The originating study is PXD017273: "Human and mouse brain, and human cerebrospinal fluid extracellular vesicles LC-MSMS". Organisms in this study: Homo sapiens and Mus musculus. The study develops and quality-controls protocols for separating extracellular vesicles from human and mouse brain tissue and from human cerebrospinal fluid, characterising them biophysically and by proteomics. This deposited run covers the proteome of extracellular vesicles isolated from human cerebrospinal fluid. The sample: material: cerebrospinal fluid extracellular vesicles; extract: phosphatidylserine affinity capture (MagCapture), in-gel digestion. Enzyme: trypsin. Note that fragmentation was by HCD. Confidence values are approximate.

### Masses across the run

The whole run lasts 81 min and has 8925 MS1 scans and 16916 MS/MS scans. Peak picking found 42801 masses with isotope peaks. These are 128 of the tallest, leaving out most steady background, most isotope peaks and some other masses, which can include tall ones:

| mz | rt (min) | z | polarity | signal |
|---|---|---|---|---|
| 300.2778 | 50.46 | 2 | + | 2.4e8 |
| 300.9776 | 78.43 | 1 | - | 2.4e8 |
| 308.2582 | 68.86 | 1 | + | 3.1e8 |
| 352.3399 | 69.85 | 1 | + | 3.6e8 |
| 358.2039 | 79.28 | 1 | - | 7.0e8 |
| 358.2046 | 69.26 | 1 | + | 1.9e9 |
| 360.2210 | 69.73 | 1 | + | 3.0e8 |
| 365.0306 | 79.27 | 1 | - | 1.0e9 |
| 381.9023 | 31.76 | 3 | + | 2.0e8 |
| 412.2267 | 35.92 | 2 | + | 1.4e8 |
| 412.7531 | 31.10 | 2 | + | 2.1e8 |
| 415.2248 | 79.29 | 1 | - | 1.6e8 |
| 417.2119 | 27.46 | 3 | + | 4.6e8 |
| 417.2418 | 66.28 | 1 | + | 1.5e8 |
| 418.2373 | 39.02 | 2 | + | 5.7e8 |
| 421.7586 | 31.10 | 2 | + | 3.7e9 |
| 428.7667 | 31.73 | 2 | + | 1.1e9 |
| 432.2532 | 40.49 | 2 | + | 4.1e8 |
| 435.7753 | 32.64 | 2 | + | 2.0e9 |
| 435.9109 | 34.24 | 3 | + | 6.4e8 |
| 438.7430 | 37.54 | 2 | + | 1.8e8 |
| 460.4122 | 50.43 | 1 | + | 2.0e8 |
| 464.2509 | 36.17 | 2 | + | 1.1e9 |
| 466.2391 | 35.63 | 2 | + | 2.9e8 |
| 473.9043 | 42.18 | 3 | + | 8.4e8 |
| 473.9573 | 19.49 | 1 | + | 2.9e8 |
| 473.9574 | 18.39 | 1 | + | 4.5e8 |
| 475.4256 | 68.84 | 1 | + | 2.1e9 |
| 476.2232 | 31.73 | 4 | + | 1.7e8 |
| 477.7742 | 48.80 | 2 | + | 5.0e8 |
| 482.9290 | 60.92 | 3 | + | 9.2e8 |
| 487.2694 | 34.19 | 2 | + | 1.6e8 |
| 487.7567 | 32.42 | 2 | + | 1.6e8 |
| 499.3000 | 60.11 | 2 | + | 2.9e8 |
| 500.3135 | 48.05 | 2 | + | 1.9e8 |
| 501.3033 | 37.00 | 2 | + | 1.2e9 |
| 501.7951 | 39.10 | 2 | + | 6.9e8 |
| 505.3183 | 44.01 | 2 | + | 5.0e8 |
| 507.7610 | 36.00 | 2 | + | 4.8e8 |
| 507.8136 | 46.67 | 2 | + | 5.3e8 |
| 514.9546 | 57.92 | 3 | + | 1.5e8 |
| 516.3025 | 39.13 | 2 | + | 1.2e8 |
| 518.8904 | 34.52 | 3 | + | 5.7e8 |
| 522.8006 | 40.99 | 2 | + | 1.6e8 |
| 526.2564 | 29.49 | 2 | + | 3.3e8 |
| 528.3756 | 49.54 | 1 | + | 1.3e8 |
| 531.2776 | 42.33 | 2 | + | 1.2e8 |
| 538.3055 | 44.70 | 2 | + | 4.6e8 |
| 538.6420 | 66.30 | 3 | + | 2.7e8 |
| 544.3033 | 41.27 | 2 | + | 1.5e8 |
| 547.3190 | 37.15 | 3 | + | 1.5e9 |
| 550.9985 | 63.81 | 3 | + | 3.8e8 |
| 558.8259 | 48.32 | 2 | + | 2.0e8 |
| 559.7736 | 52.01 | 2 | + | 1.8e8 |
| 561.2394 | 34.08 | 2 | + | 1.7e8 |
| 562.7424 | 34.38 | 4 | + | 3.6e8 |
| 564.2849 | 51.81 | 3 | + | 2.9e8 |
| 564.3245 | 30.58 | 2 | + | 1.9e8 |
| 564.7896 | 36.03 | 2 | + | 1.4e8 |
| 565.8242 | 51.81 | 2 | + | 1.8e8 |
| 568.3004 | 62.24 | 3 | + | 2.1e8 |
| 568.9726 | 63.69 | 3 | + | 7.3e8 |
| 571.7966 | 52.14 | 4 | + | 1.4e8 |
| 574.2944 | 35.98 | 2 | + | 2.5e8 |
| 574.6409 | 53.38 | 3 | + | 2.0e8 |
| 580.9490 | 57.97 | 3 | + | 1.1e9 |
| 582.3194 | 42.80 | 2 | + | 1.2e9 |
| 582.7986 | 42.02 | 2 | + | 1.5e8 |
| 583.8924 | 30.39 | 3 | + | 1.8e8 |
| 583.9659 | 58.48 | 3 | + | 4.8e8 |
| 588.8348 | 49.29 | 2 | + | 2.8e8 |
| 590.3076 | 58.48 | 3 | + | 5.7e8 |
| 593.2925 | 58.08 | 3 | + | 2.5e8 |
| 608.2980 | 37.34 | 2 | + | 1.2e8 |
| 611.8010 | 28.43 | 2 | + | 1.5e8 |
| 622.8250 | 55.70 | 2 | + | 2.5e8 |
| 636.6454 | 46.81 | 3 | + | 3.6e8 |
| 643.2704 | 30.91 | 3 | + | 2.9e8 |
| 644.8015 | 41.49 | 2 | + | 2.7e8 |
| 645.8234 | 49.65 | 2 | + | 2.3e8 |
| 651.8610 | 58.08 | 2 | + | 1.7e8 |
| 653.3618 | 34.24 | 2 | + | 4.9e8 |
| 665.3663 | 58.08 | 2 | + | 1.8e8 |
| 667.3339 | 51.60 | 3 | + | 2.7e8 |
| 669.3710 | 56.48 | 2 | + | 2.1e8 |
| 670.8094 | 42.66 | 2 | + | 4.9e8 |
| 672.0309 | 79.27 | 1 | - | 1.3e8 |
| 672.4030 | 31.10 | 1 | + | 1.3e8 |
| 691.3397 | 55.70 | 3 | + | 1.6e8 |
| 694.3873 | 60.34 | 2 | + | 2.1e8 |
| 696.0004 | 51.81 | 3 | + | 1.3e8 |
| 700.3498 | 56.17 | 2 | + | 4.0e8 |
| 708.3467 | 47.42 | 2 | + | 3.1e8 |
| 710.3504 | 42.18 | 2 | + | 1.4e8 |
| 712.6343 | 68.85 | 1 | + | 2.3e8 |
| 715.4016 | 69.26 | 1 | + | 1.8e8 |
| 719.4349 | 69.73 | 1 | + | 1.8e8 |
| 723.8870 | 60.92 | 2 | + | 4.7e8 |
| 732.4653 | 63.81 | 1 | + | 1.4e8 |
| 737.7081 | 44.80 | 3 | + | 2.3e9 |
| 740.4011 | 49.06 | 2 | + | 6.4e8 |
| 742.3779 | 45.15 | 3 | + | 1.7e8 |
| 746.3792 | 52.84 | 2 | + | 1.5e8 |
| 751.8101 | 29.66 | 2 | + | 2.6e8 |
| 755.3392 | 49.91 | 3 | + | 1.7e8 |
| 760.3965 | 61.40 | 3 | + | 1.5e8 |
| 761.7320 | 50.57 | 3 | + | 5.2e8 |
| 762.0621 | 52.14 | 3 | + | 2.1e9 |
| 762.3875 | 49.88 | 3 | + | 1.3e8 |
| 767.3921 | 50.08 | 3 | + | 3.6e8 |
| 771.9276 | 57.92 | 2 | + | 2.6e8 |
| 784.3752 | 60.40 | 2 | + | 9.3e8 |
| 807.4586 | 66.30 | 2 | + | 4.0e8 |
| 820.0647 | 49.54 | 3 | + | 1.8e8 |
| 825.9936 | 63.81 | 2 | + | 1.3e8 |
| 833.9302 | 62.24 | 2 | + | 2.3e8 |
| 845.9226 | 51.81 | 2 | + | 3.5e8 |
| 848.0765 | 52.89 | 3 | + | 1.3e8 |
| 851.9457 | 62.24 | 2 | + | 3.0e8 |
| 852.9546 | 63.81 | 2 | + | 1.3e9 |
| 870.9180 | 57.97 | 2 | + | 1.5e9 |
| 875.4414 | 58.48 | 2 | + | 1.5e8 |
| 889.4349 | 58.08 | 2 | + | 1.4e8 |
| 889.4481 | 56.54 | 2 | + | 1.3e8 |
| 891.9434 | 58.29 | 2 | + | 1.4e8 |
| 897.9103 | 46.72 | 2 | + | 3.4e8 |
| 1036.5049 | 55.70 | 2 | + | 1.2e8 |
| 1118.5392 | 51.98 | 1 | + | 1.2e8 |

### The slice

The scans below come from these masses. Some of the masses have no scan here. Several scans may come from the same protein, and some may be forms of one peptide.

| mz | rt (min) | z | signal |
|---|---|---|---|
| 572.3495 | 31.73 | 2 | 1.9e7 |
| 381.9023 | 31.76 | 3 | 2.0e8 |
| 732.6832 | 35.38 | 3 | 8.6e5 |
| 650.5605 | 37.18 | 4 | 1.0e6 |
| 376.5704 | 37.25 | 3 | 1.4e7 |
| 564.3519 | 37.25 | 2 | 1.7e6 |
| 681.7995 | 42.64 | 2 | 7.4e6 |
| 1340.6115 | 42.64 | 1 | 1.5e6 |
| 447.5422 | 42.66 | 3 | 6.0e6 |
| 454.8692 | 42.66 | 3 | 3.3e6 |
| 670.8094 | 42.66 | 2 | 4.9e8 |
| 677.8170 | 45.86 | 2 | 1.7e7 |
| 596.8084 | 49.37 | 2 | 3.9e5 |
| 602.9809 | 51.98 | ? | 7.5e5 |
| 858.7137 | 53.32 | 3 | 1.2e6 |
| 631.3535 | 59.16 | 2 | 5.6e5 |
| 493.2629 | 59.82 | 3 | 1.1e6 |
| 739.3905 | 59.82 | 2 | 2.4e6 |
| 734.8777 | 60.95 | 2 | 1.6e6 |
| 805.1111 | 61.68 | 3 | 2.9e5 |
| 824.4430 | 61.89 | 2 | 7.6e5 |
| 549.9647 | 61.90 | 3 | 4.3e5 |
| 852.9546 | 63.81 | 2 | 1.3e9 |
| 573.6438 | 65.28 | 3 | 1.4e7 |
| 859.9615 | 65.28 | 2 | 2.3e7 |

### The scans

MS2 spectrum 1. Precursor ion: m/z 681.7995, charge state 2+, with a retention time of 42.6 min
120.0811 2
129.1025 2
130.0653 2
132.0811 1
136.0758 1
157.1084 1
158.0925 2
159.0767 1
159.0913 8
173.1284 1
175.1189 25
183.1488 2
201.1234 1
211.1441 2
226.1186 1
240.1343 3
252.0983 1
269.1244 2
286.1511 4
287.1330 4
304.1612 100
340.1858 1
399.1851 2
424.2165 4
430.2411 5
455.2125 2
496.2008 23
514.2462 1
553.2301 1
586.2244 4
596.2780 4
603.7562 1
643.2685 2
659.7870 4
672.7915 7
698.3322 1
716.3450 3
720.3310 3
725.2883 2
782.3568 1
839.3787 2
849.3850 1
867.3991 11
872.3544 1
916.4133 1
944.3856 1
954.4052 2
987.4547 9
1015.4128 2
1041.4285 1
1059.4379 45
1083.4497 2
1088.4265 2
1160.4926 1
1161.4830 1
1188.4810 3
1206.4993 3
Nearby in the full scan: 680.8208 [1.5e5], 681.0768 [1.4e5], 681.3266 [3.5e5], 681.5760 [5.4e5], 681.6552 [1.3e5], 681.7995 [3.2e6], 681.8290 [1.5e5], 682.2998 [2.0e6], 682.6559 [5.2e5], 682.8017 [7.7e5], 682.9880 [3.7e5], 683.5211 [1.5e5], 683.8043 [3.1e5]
Ions assigned: y1 at 175.1189 | y2 at 304.1612 | y6 at 720.3310 | y7 at 867.3991 | y9^2 at 553.2301 | b2 at 159.0767 | b5 at 496.2008 | b6 at 643.2685 | b10 at 1059.4379 | b11 at 1188.4810 | y1-H2O at 157.1084 | y1-NH3 at 158.0925 | y2-H2O at 286.1511 | y2-NH3 at 287.1330 | y7-H2O at 849.3850 | y9-NH3 at 1088.4265 | b3-H2O at 240.1343 | b10-H2O at 1041.4285 | a11 at 1160.4926 | p-H2O^2 at 672.7915 | int. TV-CO at 173.1284 | int. TV at 201.1234 | Imm-F at 120.0811
Peptide: GTVTDFPGFDER, carrying a sodium ion in place of a proton (+21.982 Da) at an undetermined site
Certainty: probable, 90%

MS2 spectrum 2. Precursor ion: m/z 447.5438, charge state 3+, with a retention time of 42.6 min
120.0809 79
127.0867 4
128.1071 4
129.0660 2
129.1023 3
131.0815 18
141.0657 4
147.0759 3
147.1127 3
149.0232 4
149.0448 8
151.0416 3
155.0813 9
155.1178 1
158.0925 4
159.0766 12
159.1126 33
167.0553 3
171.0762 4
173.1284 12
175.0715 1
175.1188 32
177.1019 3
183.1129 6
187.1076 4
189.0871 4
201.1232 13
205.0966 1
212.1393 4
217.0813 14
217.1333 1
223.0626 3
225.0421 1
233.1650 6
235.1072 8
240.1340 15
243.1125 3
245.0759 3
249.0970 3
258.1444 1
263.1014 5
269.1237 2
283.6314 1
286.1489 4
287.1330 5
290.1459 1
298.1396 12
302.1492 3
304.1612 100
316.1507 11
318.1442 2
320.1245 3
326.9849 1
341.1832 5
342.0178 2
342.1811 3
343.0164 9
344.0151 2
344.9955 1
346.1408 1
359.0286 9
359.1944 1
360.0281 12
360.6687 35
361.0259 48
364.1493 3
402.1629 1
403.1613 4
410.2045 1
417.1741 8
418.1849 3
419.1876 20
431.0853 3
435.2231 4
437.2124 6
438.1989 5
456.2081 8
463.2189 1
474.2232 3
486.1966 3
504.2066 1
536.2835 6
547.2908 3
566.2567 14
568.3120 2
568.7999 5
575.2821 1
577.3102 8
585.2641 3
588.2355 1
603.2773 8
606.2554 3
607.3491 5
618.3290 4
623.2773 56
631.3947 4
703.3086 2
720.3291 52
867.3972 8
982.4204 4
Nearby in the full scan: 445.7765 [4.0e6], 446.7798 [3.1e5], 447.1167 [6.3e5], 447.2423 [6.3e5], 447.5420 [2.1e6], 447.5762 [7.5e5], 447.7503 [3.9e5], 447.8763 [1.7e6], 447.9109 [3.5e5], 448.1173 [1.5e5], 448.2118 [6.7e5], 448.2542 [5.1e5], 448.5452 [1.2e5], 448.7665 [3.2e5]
Against scan 1, this peptide measures about 21.97 Da lighter. Recurring here: scan 1's b2, y1, y2, y6 and y7. Moved by the same mass: that scan's b5 to 474.2232.
Ions assigned: y1 at 175.1188 | y2 at 304.1612 | y3 at 419.1876 | y4 at 566.2567 | y4^2 at 283.6314 | y5 at 623.2773 | y6 at 720.3291 | y6^2 at 360.6687 | y7 at 867.3972 | y8 at 982.4204 | b2 at 159.0766 | b3 at 258.1444 | b4 at 359.1944 | b5 at 474.2232 | y1-NH3 at 158.0925 | y2-H2O at 286.1489 | y2-NH3 at 287.1330 | y3-NH3 at 402.1629 | y5-NH3 at 606.2554 | y6-NH3 at 703.3086 | b2-H2O at 141.0657 | b3-H2O at 240.1340 | b4-H2O at 341.1832 | b5-H2O at 456.2081 | b6-H2O at 603.2773 | a2 at 131.0815 | int. PG-CO at 127.0867 | int. PG at 155.0813 | int. TV-CO at 173.1284 | int. GF-CO at 177.1019 | int. TV-H2O at 183.1129 | int. TD-CO at 189.0871 | int. TV at 201.1232 | int. GF at 205.0966 | int. TD at 217.0813 | int. DF-CO at 235.1072 | int. DE at 245.0759 | int. DF at 263.1014 | int. VTD-H2O at 298.1396 | int. FPG at 302.1492 | int. VTD at 316.1507 | int. GFD at 320.1245 | int. TDF-H2O at 346.1408 | int. TDF at 364.1493 | int. DFPG at 417.1741 | int. VTDF at 463.2189 | Imm-F at 120.0809
Peptide: GTVTDFPGFDER
Certainty: secure, 99%

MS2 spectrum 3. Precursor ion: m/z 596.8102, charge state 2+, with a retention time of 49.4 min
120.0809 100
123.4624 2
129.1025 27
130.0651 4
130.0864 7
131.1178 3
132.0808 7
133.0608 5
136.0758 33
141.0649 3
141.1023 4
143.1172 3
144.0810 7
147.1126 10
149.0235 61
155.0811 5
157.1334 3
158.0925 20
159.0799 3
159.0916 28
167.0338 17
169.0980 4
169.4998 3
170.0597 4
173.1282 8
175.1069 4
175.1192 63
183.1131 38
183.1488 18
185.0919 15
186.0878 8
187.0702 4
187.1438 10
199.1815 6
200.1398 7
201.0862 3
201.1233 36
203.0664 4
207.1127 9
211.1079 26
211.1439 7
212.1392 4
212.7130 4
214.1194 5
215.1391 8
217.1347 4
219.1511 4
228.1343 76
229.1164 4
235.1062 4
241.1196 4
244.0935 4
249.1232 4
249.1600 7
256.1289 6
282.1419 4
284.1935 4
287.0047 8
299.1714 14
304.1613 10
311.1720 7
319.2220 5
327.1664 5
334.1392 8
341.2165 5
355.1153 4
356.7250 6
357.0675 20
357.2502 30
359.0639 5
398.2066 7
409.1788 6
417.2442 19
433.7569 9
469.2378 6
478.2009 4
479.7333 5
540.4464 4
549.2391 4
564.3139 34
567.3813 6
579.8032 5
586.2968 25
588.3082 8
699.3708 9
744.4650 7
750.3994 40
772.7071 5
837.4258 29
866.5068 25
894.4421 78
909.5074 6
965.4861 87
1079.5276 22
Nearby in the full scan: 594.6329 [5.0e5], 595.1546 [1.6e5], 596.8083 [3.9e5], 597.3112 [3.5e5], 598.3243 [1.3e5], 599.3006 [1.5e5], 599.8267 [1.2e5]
Ions assigned: y1 at 175.1192 | y2 at 304.1613 | y3 at 417.2442 | y4 at 564.3139 | y5 at 750.3994 | y6 at 837.4258 | y7 at 894.4421 | y8 at 965.4861 | y9 at 1079.5276 | b2 at 228.1343 | b3 at 299.1714 | y1-NH3 at 158.0925 | b2-NH3 at 211.1079 | b3-NH3 at 282.1419 | a2 at 200.1398 | int. NA at 186.0878 | Imm-F at 120.0809 | Imm-W at 159.0916
Peptide: LNAGSWFLER
Certainty: secure, 99%

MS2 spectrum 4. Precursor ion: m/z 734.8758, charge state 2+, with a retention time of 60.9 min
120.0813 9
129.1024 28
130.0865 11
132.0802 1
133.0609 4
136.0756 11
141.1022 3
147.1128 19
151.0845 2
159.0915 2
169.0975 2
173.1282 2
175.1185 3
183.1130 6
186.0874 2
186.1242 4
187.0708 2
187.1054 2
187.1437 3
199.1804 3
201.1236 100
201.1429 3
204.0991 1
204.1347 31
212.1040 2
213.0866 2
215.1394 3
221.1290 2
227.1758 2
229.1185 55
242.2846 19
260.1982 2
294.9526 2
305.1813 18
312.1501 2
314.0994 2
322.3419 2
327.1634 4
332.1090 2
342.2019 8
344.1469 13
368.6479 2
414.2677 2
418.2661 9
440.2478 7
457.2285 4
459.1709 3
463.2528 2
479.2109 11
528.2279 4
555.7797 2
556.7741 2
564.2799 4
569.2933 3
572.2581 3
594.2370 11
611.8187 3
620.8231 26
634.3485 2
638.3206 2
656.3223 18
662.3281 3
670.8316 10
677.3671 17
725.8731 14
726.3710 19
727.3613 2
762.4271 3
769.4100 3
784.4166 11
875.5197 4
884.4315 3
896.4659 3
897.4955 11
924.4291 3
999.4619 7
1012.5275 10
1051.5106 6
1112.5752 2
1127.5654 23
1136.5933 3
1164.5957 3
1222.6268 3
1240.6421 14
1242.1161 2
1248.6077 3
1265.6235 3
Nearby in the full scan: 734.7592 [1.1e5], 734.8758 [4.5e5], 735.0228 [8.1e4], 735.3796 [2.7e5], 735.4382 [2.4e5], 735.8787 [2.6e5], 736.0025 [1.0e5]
Ions assigned: y1 at 147.1128 | y2 at 204.1347 | y3 at 305.1813 | y4 at 418.2661 | y5 at 569.2933 | y6 at 656.3223 | y7 at 784.4166 | y8 at 897.4955 | y9 at 1012.5275 | y10 at 1127.5654 | y10^2 at 564.2799 | y11 at 1240.6421 | y11^2 at 620.8231 | y12^2 at 677.3671 | b2 at 229.1185 | b3 at 342.2019 | b4 at 457.2285 | b5 at 572.2581 | b11 at 1265.6235 | y1-H2O at 129.1024 | y1-NH3 at 130.0865 | y2-H2O at 186.1242 | y2-NH3 at 187.1054 | y6-H2O at 638.3206 | y8-H2O^2 at 440.2478 | y11-H2O at 1222.6268 | y11-H2O^2 at 611.8187 | b11-NH3 at 1248.6077 | a2 at 201.1236 | p-H2O^2 at 725.8731 | p-NH3^2 at 726.3710 | int. LT-CO at 187.1437 | int. LL-CO at 199.1804 | int. LT at 215.1394 | int. LL at 227.1758 | int. LDD at 344.1469
Peptide: DLLDDLKSELTGK, carrying a sodium ion in place of a proton (+21.982 Da) at an undetermined site
Certainty: probable, 90%

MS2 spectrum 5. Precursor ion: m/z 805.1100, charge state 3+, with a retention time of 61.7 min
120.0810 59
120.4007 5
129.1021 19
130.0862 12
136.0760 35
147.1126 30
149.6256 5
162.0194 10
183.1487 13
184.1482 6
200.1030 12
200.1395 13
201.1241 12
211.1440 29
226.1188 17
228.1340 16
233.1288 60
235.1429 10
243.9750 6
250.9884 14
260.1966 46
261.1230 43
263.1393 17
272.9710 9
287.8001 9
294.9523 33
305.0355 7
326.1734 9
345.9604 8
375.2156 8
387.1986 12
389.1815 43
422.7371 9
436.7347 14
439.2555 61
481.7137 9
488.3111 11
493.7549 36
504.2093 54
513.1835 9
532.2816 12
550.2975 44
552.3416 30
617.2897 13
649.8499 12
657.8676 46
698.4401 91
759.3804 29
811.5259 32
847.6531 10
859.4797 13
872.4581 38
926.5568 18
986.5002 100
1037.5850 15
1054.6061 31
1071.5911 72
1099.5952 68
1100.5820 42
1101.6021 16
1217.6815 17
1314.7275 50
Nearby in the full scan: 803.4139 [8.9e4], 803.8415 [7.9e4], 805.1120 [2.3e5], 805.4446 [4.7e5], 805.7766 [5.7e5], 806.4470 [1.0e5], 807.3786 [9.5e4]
Ions assigned: y1 at 147.1126 | y2 at 260.1966 | y4 at 488.3111 | y6 at 698.4401 | y7 at 811.5259 | y8 at 926.5568 | y9 at 1054.6061 | y10 at 1217.6815 | y11 at 1314.7275 | y11^2 at 657.8676 | b3 at 387.1986 | b6 at 759.3804 | b7 at 872.4581 | b7^2 at 436.7347 | b8 at 986.5002 | b8^2 at 493.7549 | b9 at 1099.5952 | b9^2 at 550.2975 | y1-H2O at 129.1021 | y1-NH3 at 130.0862 | y9-NH3 at 1037.5850 | a9 at 1071.5911 | int. LP-CO at 183.1487 | int. LN-CO at 200.1395 | int. LP at 211.1440 | int. PQ at 226.1188 | int. LN at 228.1340 | int. PY-CO at 233.1288 | int. PY at 261.1230 | int. DLP at 326.1734 | int. PYQ at 389.1815 | int. DLPL at 439.2555 | int. PYQD at 504.2093 | int. PLLDI at 552.3416 | int. PYQDL at 617.2897 | Imm-F at 120.0810 | Imm-Y at 136.0760
Peptide: TERPQFLNLPYQDLPLLDIK
Certainty: secure, 99%

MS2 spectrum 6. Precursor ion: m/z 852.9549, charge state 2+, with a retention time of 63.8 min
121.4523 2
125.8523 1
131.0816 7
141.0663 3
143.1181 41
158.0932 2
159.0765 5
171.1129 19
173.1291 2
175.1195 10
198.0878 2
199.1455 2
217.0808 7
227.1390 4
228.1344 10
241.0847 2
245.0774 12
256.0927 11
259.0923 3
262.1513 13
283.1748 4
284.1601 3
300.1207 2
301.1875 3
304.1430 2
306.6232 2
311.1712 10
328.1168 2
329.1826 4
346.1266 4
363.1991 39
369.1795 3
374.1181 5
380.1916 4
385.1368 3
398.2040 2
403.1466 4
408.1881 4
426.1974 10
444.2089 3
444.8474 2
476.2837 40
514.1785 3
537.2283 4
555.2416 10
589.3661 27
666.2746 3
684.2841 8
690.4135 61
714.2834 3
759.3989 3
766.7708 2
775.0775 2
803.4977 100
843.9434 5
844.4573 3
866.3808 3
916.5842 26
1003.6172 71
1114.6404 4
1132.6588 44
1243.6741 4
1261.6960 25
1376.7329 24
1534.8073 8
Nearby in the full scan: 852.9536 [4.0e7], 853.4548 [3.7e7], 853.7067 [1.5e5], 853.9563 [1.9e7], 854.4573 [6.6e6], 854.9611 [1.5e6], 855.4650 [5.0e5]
Ions assigned: y1 at 175.1195 | y2 at 262.1513 | y3 at 363.1991 | y4 at 476.2837 | y5 at 589.3661 | y6 at 690.4135 | y7 at 803.4977 | y8 at 916.5842 | y9 at 1003.6172 | y10 at 1132.6588 | y11 at 1261.6960 | y12 at 1376.7329 | y14 at 1534.8073 | b2 at 171.1129 | b3 at 228.1344 | b4 at 329.1826 | b5 at 444.2089 | y1-NH3 at 158.0932 | y10-H2O at 1114.6404 | b4-H2O at 311.1712 | b5-H2O at 426.1974 | b6-H2O at 555.2416 | b7-H2O at 684.2841 | a2 at 143.1181 | a4 at 301.1875 | p-H2O^2 at 843.9434 | int. GT-CO at 131.0816 | int. GT-H2O at 141.0663 | int. GT at 159.0765 | int. TD at 217.0808 | int. DE at 245.0774 | int. EE at 259.0923 | int. TDE-H2O at 328.1168 | int. TDE at 346.1266 | int. DEE at 374.1181 | int. GTDE at 403.1466
Peptide: GLGTDEESILTLLTSR
Certainty: secure, 99%

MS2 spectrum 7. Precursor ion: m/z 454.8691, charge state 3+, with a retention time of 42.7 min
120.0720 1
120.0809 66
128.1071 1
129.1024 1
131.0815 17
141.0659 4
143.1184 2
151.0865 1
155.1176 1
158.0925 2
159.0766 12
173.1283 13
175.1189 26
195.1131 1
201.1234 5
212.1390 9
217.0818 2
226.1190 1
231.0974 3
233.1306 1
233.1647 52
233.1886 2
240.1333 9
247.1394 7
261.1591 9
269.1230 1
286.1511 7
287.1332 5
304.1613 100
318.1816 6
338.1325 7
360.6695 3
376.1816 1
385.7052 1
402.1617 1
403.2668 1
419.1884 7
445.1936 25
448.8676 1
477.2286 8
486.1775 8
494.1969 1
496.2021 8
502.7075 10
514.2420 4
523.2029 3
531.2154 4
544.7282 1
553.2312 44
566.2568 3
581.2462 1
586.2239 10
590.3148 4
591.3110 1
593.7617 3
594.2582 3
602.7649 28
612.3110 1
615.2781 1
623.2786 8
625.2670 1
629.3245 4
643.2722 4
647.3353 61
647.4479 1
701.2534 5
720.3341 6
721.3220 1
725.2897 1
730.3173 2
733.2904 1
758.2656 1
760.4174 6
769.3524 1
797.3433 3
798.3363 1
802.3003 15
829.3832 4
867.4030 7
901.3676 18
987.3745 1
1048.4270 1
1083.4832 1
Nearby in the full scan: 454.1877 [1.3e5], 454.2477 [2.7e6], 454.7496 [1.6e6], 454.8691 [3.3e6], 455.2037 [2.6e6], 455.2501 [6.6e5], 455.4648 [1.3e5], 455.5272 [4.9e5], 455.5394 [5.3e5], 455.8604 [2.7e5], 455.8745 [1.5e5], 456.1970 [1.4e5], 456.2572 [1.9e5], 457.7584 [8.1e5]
The same neutral mass as scan 1, at another charge and at about the same time. Shared peaks include scan 1's b2, b5, b6, y1, y2, y6, y7 and y9^2.
Ions assigned: y1 at 175.1189 | y2 at 304.1613 | y3 at 419.1884 | y4 at 566.2568 | y5 at 623.2786 | y6 at 720.3341 | y6^2 at 360.6695 | y7 at 867.4030 | y8^2 at 502.7075 | y9^2 at 553.2312 | y10^2 at 602.7649 | b2 at 159.0766 | b5 at 496.2021 | b6 at 643.2722 | b8 at 797.3433 | y1-NH3 at 158.0925 | y2-H2O at 286.1511 | y2-NH3 at 287.1332 | y3-NH3 at 402.1617 | y8-NH3 at 987.3745 | y8-NH3^2 at 494.1969 | y10-H2O^2 at 593.7617 | y10-NH3^2 at 594.2582 | b2-H2O at 141.0659 | b3-H2O at 240.1333 | a2 at 131.0815 | a6 at 615.2781 | a8 at 769.3524 | p-H2O^3 at 448.8676 | int. TV-CO at 173.1283 | int. TV at 201.1234 | int. VTD[Cation:Na] at 338.1325 | Imm-F at 120.0809
Peptide: GTVTDFPGFDER plus a sodium ion in place of a proton (+21.982 Da), site not determined
Certainty: probable, 90%

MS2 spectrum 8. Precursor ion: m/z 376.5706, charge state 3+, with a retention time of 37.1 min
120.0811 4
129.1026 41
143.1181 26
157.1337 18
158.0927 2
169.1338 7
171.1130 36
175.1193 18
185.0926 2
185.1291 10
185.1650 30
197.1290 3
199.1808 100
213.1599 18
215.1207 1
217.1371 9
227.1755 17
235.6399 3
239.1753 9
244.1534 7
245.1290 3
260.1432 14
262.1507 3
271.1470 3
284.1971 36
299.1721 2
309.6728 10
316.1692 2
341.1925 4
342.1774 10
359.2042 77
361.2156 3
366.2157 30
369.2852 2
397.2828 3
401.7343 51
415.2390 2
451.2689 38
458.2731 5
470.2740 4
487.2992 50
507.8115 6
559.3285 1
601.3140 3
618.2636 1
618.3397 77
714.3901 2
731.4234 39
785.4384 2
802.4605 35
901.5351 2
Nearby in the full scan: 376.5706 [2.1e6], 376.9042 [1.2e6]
Ions assigned: y1 at 175.1193 | y2 at 262.1507 | y3 at 359.2042 | y4 at 487.2992 | y4^2 at 244.1534 | y5 at 618.3397 | y5^2 at 309.6728 | y6 at 731.4234 | y6^2 at 366.2157 | y7 at 802.4605 | y7^2 at 401.7343 | y8 at 901.5351 | y8^2 at 451.2689 | y9^2 at 507.8115 | b2 at 227.1755 | b4 at 397.2828 | y1-NH3 at 158.0927 | y3-H2O at 341.1925 | y3-NH3 at 342.1774 | y4-NH3 at 470.2740 | y4-NH3^2 at 235.6399 | y5-NH3 at 601.3140 | y7-NH3 at 785.4384 | a2 at 199.1808 | a4 at 369.2852 | int. VA-CO at 143.1181 | int. AL-CO at 157.1337 | int. VA at 171.1130 | int. PS at 185.0926 | int. AL at 185.1291 | int. IV-CO at 185.1650 | int. IV at 213.1599 | int. MK at 260.1432 | int. IVA at 284.1971 | int. ALM at 316.1692 | int. VALM at 415.2390
Peptide: LIVALMKPSR
Certainty: secure, 99%

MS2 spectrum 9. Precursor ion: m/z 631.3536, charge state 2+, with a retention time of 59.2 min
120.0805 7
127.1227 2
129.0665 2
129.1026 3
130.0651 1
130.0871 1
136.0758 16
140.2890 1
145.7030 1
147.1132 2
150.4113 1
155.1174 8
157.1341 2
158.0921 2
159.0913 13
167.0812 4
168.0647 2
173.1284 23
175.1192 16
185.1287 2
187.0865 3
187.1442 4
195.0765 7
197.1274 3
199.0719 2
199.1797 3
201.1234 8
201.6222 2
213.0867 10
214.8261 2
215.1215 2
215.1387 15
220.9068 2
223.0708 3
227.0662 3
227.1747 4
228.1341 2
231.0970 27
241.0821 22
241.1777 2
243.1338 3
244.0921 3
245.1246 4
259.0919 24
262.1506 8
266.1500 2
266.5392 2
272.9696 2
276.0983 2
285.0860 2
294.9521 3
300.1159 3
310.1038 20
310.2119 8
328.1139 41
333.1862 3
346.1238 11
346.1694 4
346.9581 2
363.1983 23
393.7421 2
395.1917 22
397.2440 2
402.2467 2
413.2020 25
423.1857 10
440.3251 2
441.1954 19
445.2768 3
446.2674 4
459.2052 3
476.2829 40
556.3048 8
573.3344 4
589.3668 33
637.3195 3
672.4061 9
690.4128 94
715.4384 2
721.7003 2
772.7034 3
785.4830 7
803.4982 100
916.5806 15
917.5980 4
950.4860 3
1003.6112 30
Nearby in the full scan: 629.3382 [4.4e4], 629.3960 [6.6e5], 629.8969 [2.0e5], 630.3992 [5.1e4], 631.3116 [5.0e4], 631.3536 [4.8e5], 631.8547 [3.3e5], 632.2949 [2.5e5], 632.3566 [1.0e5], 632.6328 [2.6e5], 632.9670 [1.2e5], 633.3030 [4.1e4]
Relative to scan 6, the neutral mass is about 443.20 Da lighter. The peaks in common include scan 6's y2, y3, y4, y5, y6, y7, y8 and y9.
Ions assigned: y1 at 175.1192 | y2 at 262.1506 | y3 at 363.1983 | y4 at 476.2829 | y5 at 589.3668 | y6 at 690.4128 | y7 at 803.4982 | y8 at 916.5806 | y9 at 1003.6112 | b2 at 259.0919 | b3 at 346.1238 | b4 at 459.2052 | y1-NH3 at 158.0921 | y2-NH3 at 245.1246 | y3-NH3 at 346.1694 | y6-H2O at 672.4061 | y7-H2O at 785.4830 | y7-NH3^2 at 393.7421 | b2-H2O at 241.0821 | b3-H2O at 328.1139 | b4-H2O at 441.1954 | a2 at 231.0970 | int. SI-CO at 173.1284 | int. LT-CO at 187.1442 | int. LT-H2O at 197.1274 | int. IL-CO at 199.1797 | int. SI at 201.1234 | int. LT at 215.1387 | int. IL at 227.1747
Peptide: EESILTLLTSR
Certainty: secure, 99%

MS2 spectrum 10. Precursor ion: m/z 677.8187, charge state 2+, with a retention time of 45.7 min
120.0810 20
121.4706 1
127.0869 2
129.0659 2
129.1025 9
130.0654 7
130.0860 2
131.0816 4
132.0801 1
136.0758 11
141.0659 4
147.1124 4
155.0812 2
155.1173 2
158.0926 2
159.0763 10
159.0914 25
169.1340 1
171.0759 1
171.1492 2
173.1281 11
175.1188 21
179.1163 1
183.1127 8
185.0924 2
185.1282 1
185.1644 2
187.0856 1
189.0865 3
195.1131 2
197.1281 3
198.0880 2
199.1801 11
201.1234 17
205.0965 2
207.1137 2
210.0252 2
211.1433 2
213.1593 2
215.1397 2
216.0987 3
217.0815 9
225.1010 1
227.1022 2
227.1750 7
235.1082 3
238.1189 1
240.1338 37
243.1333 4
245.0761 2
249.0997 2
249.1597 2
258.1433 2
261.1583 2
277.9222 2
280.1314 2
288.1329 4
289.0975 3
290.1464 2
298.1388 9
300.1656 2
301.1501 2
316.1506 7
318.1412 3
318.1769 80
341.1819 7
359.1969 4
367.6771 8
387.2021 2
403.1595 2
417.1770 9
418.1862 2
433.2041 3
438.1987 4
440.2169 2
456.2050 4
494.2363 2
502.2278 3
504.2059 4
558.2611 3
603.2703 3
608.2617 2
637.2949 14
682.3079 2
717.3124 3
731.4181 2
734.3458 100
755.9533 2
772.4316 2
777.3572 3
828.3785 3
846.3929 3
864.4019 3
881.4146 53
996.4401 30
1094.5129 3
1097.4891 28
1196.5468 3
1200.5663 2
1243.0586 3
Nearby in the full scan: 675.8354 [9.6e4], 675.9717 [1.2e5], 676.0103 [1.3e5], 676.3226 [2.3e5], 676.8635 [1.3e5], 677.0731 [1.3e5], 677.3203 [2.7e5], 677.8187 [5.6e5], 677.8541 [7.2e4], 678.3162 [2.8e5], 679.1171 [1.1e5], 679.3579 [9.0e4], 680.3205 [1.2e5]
Relative to scan 2, this peptide measures about 14.01 Da heavier. Recurring here: that scan's b2, b3 and y1. Moved by the same mass, divided by the ion's charge: scan 2's y2 to 318.1769, y3 to 433.2041, y5 to 637.2949, y6 to 734.3458, y6^2 to 367.6771.
Ions assigned: y1 at 175.1188 | y2 at 318.1769 | y3 at 433.2041 | y5 at 637.2949 | y6 at 734.3458 | y6^2 at 367.6771 | y7 at 881.4146 | y8 at 996.4401 | y9 at 1097.4891 | y10 at 1196.5468 | b2 at 159.0763 | b3 at 258.1433 | y1-NH3 at 158.0926 | y2-H2O at 300.1656 | y2-NH3 at 301.1501 | b2-H2O at 141.0659 | b3-H2O at 240.1338 | b4-H2O at 341.1819 | b5-H2O at 456.2050 | a2 at 131.0816 | int. PG-CO at 127.0869 | int. PG at 155.0812 | int. TV-CO at 173.1281 | int. TV-H2O at 183.1127 | int. TD-CO at 189.0865 | int. TV at 201.1234 | int. GF at 205.0965 | int. TD at 217.0815 | int. VTD-H2O at 298.1388 | int. VTD at 316.1506 | int. DFPG at 417.1770 | Imm-F at 120.0810
Peptide: GTVTDFPGFDE[Methyl]R
Certainty: probable, 90%

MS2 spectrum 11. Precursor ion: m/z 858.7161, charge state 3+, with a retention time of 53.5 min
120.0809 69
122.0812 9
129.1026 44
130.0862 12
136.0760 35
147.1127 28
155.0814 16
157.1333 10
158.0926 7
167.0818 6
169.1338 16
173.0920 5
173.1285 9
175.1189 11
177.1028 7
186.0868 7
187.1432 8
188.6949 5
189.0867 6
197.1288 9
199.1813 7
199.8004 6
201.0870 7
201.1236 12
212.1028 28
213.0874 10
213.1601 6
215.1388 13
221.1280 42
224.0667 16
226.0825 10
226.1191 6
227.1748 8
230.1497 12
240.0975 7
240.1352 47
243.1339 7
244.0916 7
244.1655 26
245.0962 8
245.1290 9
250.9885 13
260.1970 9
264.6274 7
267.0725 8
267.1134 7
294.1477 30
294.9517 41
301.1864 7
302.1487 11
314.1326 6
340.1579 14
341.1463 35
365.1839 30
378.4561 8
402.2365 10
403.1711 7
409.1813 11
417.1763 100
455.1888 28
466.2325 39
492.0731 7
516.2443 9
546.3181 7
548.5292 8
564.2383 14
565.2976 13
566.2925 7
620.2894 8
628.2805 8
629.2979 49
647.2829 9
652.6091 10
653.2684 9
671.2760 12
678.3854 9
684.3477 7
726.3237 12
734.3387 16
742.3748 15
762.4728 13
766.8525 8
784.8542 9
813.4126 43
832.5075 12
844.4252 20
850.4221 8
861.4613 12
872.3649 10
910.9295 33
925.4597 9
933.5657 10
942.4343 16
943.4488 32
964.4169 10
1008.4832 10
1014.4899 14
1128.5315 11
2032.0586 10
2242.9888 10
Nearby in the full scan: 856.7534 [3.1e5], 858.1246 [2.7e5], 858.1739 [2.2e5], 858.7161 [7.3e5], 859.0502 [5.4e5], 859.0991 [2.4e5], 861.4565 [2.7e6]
Ions assigned: no assignments
Peptide: not identified

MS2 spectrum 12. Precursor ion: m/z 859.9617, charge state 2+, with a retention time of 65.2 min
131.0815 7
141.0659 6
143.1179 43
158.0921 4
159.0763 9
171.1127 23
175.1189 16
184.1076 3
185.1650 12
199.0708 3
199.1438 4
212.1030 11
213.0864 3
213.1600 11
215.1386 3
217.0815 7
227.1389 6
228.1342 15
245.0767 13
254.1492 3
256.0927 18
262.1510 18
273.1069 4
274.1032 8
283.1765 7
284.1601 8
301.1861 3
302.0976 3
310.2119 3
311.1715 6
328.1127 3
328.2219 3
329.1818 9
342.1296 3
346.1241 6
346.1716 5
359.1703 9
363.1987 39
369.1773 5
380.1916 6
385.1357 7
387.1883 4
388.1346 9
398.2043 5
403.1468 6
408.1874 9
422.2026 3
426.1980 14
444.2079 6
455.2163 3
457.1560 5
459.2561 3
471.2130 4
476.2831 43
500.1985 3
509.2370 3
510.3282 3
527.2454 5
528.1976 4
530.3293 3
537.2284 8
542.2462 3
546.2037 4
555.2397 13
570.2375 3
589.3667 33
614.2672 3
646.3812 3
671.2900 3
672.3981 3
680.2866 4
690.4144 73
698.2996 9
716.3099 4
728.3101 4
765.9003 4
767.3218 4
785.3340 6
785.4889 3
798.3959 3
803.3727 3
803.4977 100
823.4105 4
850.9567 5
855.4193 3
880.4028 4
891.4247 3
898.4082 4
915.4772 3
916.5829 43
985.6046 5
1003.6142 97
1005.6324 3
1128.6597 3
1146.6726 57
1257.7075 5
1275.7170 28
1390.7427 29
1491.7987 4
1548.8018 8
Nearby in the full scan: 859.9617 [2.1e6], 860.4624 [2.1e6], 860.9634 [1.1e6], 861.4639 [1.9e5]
Relative to scan 6, this peptide measures about 14.01 Da heavier. Shared peaks include that scan's y2, y3, y4, y5, y6, y7, y8 and y9. Shifted by that mass: scan 6's y10 to 1146.6726, y11 to 1275.7170, y12 to 1390.7427, y14 to 1548.8018.
Ions assigned: y1 at 175.1189 | y2 at 262.1510 | y3 at 363.1987 | y4 at 476.2831 | y5 at 589.3667 | y6 at 690.4144 | y7 at 803.4977 | y8 at 916.5829 | y9 at 1003.6142 | y10 at 1146.6726 | y11 at 1275.7170 | y12 at 1390.7427 | y13 at 1491.7987 | y14 at 1548.8018 | b2 at 171.1127 | b3 at 228.1342 | b4 at 329.1818 | b5 at 444.2079 | b7 at 716.3099 | y1-NH3 at 158.0921 | y3-NH3 at 346.1716 | y4-NH3 at 459.2561 | y6-H2O at 672.3981 | y7-H2O at 785.4889 | y9-H2O at 985.6046 | y10-H2O at 1128.6597 | y11-H2O at 1257.7075 | y14-H2O^2 at 765.9003 | b4-H2O at 311.1715 | b5-H2O at 426.1980 | b6-H2O at 555.2397 | b7-H2O at 698.2996 | b8-H2O at 785.3340 | b9-H2O at 898.4082 | a2 at 143.1179 | a4 at 301.1861 | p-H2O^2 at 850.9567 | int. GT-CO at 131.0815 | int. GT-H2O at 141.0659 | int. GT at 159.0763 | int. TD-H2O at 199.0708 | int. LT at 215.1386 | int. TD at 217.0815 | int. DE at 245.0767 | int. GTD-H2O at 256.0927 | int. EE[Methyl] at 273.1069 | int. GTD at 274.1032 | int. ILT-H2O at 310.2119 | int. TDE-H2O at 328.1127 | int. ILT at 328.2219 | int. TDE at 346.1241 | int. LGTD at 387.1883 | int. DEE[Methyl] at 388.1346 | int. GTDE at 403.1468
Peptide: GLGTDEE[Methyl]SILTLLTSR
Certainty: probable, 90%

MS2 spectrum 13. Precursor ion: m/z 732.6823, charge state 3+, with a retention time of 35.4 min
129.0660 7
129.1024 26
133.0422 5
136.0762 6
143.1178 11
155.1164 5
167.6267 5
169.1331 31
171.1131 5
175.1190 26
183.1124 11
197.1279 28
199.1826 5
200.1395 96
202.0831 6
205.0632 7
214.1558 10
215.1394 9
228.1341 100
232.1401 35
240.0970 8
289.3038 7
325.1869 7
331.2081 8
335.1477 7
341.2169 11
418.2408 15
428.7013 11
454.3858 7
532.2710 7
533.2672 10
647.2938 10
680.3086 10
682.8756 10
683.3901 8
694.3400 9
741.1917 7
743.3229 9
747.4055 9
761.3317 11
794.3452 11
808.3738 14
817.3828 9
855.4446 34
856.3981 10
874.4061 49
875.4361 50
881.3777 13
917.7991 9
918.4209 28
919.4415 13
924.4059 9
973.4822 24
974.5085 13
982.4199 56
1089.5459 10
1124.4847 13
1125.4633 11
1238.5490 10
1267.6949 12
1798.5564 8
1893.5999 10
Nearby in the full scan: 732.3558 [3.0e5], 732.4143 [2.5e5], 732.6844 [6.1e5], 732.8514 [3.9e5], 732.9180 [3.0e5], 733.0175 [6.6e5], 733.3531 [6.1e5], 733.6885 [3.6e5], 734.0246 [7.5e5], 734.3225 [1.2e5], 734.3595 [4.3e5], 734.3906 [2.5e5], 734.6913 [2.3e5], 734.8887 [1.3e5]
Ions assigned: y1 at 175.1190 | y2 at 232.1401 | y3 at 331.2081 | y4 at 418.2408 | y5 at 533.2672 | y6 at 680.3086 | y7 at 794.3452 | y8 at 881.3777 | y9 at 982.4199 | b2 at 200.1395 | b7 at 761.3317 | b8 at 874.4061 | b9 at 973.4822 | y8-CH4SO at 817.3828 | y9-CH4SO at 918.4209 | b2-NH3 at 183.1124 | b8-H2O at 856.3981 | b8-H2O^2 at 428.7013 | int. TL-H2O at 197.1279 | int. SN at 202.0831 | int. TL at 215.1394 | int. LVQ at 341.2169 | Imm-C(cam) at 133.0422
Peptide: KAC[Carbamidomethyl]NDATLVQITSNM[Oxidation]DSVGR
Certainty: secure, 99%
Probable co-eluting peptide: VAGM[Oxidation]DVELTVEER/2 at m/z 732.36, with b2 at 171.1131 | b3 at 228.1341 | y4 at 532.2710 | y8 at 974.5085 | y9 at 1089.5459

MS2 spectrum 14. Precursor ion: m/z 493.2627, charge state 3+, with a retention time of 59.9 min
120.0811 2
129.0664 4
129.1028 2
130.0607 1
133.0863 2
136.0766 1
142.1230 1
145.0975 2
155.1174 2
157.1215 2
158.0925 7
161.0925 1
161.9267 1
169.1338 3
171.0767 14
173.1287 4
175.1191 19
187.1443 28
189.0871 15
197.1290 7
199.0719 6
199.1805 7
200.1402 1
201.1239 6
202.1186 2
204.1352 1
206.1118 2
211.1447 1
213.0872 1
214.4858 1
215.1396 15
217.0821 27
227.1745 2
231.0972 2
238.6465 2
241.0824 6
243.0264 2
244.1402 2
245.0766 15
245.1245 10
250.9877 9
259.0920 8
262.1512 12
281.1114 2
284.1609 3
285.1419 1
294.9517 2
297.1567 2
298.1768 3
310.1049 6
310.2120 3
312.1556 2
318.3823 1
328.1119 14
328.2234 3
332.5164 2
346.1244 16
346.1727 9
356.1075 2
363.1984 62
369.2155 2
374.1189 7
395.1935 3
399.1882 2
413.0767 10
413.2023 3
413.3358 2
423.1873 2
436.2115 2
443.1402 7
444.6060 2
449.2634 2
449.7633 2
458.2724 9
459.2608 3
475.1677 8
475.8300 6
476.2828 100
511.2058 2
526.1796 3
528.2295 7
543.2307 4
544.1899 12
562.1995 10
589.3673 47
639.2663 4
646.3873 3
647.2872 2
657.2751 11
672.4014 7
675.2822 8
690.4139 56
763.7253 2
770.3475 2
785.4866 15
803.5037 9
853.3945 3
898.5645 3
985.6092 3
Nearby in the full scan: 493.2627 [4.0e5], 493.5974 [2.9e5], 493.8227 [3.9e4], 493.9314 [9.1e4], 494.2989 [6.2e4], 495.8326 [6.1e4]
Compared with scan 9, the neutral mass is about 216.07 Da heavier. Recurring here: that scan's y1, y2, y3, y4, y5, y6 and y7. Moved by the same mass: scan 9's b2 to 475.1677 (b4 here), b3 to 562.1995 (b5 here), b4 to 675.2822 (b6 here).
Ions assigned: y1 at 175.1191 | y2 at 262.1512 | y3 at 363.1984 | y4 at 476.2828 | y4^2 at 238.6465 | y5 at 589.3673 | y6 at 690.4139 | y7 at 803.5037 | b2 at 217.0821 | b3 at 346.1244 | b4 at 475.1677 | b5 at 562.1995 | b6 at 675.2822 | y1-NH3 at 158.0925 | y2-H2O at 244.1402 | y2-NH3 at 245.1245 | y3-NH3 at 346.1727 | y4-H2O at 458.2724 | y4-NH3 at 459.2608 | y6-H2O at 672.4014 | y7-H2O at 785.4866 | y8-H2O at 898.5645 | y9-H2O at 985.6092 | b2-H2O at 199.0719 | b3-H2O at 328.1119 | b5-H2O at 544.1899 | b6-H2O at 657.2751 | a2 at 189.0871 | a6 at 647.2872 | int. SI-CO at 173.1287 | int. LT-CO at 187.1443 | int. LT-H2O at 197.1290 | int. IL-CO at 199.1805 | int. SI at 201.1239 | int. LT at 215.1396 | int. IL at 227.1745 | int. EE-CO at 231.0972 | int. EE-H2O at 241.0824 | int. DE at 245.0766 | int. EE at 259.0920 | int. ILT-H2O at 310.2120 | int. ILT at 328.2234 | int. DEE-H2O at 356.1075 | int. DEE at 374.1189
Peptide: TDEESILTLLTSR
Certainty: secure, 99%

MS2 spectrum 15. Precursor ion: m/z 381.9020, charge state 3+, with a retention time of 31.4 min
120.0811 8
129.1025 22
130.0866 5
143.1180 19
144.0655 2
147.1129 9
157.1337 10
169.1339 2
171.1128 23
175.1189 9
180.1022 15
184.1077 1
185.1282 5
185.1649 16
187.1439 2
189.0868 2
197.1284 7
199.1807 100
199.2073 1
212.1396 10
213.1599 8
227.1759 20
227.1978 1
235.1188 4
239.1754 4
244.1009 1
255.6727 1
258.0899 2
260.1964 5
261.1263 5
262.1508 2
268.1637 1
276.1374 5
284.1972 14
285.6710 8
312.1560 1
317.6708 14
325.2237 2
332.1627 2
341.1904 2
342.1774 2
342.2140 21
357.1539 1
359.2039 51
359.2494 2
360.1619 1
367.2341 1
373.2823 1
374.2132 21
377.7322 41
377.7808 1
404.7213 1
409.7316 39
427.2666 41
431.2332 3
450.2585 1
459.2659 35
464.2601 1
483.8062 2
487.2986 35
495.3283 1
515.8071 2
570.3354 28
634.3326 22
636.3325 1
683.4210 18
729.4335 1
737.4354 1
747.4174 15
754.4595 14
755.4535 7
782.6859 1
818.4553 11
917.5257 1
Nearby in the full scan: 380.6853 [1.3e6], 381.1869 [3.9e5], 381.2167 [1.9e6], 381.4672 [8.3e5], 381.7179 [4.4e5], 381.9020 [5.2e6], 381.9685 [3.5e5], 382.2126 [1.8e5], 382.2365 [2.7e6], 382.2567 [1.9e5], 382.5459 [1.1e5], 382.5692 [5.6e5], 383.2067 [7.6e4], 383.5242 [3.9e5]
Against scan 8, this peptide measures about 15.99 Da heavier. Shared peaks include that scan's b2, y1, y2, y3 and y4. Moved by the same mass, divided by the ion's charge: that scan's y5 to 634.3326, y5^2 to 317.6708, y6 to 747.4174, y6^2 to 374.2132, y7 to 818.4553.
Ions assigned: y1 at 175.1189 | y2 at 262.1508 | y3 at 359.2039 | y4 at 487.2986 | y5 at 634.3326 | y5^2 at 317.6708 | y6 at 747.4174 | y6^2 at 374.2132 | y7 at 818.4553 | y7^2 at 409.7316 | y8 at 917.5257 | y8^2 at 459.2659 | y9^2 at 515.8071 | b2 at 227.1759 | y3-H2O at 341.1904 | y3-NH3 at 342.1774 | y5-CH4SO at 570.3354 | y5-CH4SO^2 at 285.6710 | y6-CH4SO at 683.4210 | y6-CH4SO^2 at 342.2140 | y7-CH4SO at 754.4595 | y7-CH4SO^2 at 377.7322 | y8-CH4SO^2 at 427.2666 | y8-H2O^2 at 450.2585 | y9-CH4SO^2 at 483.8062 | a2 at 199.1807 | int. VA-CO at 143.1180 | int. AL-CO at 157.1337 | int. VA at 171.1128 | int. AL at 185.1282 | int. IV-CO at 185.1649 | int. IV at 213.1599 | int. LM[Oxidation] at 261.1263 | int. M[Oxidation]K at 276.1374 | int. IVA at 284.1972 | int. ALM[Oxidation] at 332.1627 | int. VALM[Oxidation] at 431.2332
Peptide: LIVALM[Oxidation]KPSR
Certainty: secure, 99%

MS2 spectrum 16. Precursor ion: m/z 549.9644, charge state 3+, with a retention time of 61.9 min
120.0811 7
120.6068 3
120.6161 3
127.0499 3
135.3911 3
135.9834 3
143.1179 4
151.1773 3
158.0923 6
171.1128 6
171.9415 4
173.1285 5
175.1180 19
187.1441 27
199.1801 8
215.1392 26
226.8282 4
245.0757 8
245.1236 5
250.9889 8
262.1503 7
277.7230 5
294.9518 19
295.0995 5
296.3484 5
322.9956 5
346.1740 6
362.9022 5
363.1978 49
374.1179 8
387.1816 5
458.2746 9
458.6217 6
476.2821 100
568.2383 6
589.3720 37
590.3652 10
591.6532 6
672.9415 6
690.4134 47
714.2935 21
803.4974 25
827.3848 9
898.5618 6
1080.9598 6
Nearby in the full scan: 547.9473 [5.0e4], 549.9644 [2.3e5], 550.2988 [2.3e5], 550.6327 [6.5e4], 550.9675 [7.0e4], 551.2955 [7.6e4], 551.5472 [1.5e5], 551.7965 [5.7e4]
Against scan 6, this peptide measures about 57.02 Da lighter. The peaks in common include that scan's y1, y2, y3, y4, y5, y6 and y7. Shifted by that mass: scan 6's b3 to 171.1128 (b2 here).
Ions assigned: y1 at 175.1180 | y2 at 262.1503 | y3 at 363.1978 | y4 at 476.2821 | y5 at 589.3720 | y6 at 690.4134 | y7 at 803.4974 | b2 at 171.1128 | y1-NH3 at 158.0923 | y2-NH3 at 245.1236 | y3-NH3 at 346.1740 | y4-H2O at 458.2746 | b7-H2O at 714.2935 | b8-H2O at 827.3848 | a2 at 143.1179 | int. LT-CO at 187.1441 | int. LT at 215.1392 | int. DE at 245.0757 | int. DEE at 374.1179
Peptide: LGTDEESILTLLTSR
Certainty: secure, 99%

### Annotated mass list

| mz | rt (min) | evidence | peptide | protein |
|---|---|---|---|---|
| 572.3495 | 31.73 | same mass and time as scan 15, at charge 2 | LIVALM[Oxidation]KPSR | ANXA5 |
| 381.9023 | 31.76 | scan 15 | LIVALM[Oxidation]KPSR | ANXA5 |
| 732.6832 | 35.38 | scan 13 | KAC[Carbamidomethyl]NDATLVQITSNM[Oxidation]DSVGR | GNB4 |
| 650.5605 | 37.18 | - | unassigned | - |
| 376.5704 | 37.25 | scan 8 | LIVALMKPSR | ANXA5 |
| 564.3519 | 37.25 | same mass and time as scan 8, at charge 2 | LIVALMKPSR | ANXA5 |
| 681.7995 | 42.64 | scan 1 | GTVTDFPGFDER with a sodium ion in place of a proton (+21.982 Da) (unlocalised) | ANXA5 |
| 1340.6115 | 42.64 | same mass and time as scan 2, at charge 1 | GTVTDFPGFDER | ANXA5 |
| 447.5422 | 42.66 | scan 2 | GTVTDFPGFDER | ANXA5 |
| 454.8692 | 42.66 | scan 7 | GTVTDFPGFDER + a sodium ion in place of a proton (+21.982 Da) (site open) | ANXA5 |
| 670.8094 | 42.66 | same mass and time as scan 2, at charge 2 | GTVTDFPGFDER | ANXA5 |
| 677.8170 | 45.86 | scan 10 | GTVTDFPGFDE[Methyl]R | ANXA5 |
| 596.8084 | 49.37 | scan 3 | LNAGSWFLER | GDPD2 |
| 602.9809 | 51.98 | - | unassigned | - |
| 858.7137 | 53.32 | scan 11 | unassigned | - |
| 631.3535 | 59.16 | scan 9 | EESILTLLTSR | ANXA5 |
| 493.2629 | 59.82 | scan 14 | TDEESILTLLTSR | ANXA5 |
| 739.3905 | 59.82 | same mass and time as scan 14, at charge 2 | TDEESILTLLTSR | ANXA5 |
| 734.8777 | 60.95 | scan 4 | DLLDDLKSELTGK and a sodium ion in place of a proton (+21.982 Da), position not fixed by the fragments | ANXA5 |
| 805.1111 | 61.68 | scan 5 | TERPQFLNLPYQDLPLLDIK | GDPD2 |
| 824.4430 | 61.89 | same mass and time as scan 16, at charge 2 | LGTDEESILTLLTSR | ANXA5 |
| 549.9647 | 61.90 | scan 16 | LGTDEESILTLLTSR | ANXA5 |
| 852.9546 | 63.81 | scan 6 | GLGTDEESILTLLTSR | ANXA5 |
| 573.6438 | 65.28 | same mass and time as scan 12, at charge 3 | GLGTDEE[Methyl]SILTLLTSR | ANXA5 |
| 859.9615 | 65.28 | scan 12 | GLGTDEE[Methyl]SILTLLTSR | ANXA5 |

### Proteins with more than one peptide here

- Scans 1, 2, 4, 6, 7, 8, 9, 10, 12, 14, 15 and 16: 7 peptides of Annexin A5 (ANXA5, P08758). These scans cover residues 7-18, 30-45, 64-76 and 80-89 of its 320 residues.
- Scans 3 and 5: 2 peptides of Glycerophosphoinositol inositolphosphodiesterase GDPD2 (GDPD2, Q9HCC8). These scans cover residues 304-313 and 417-436 of its 539 residues.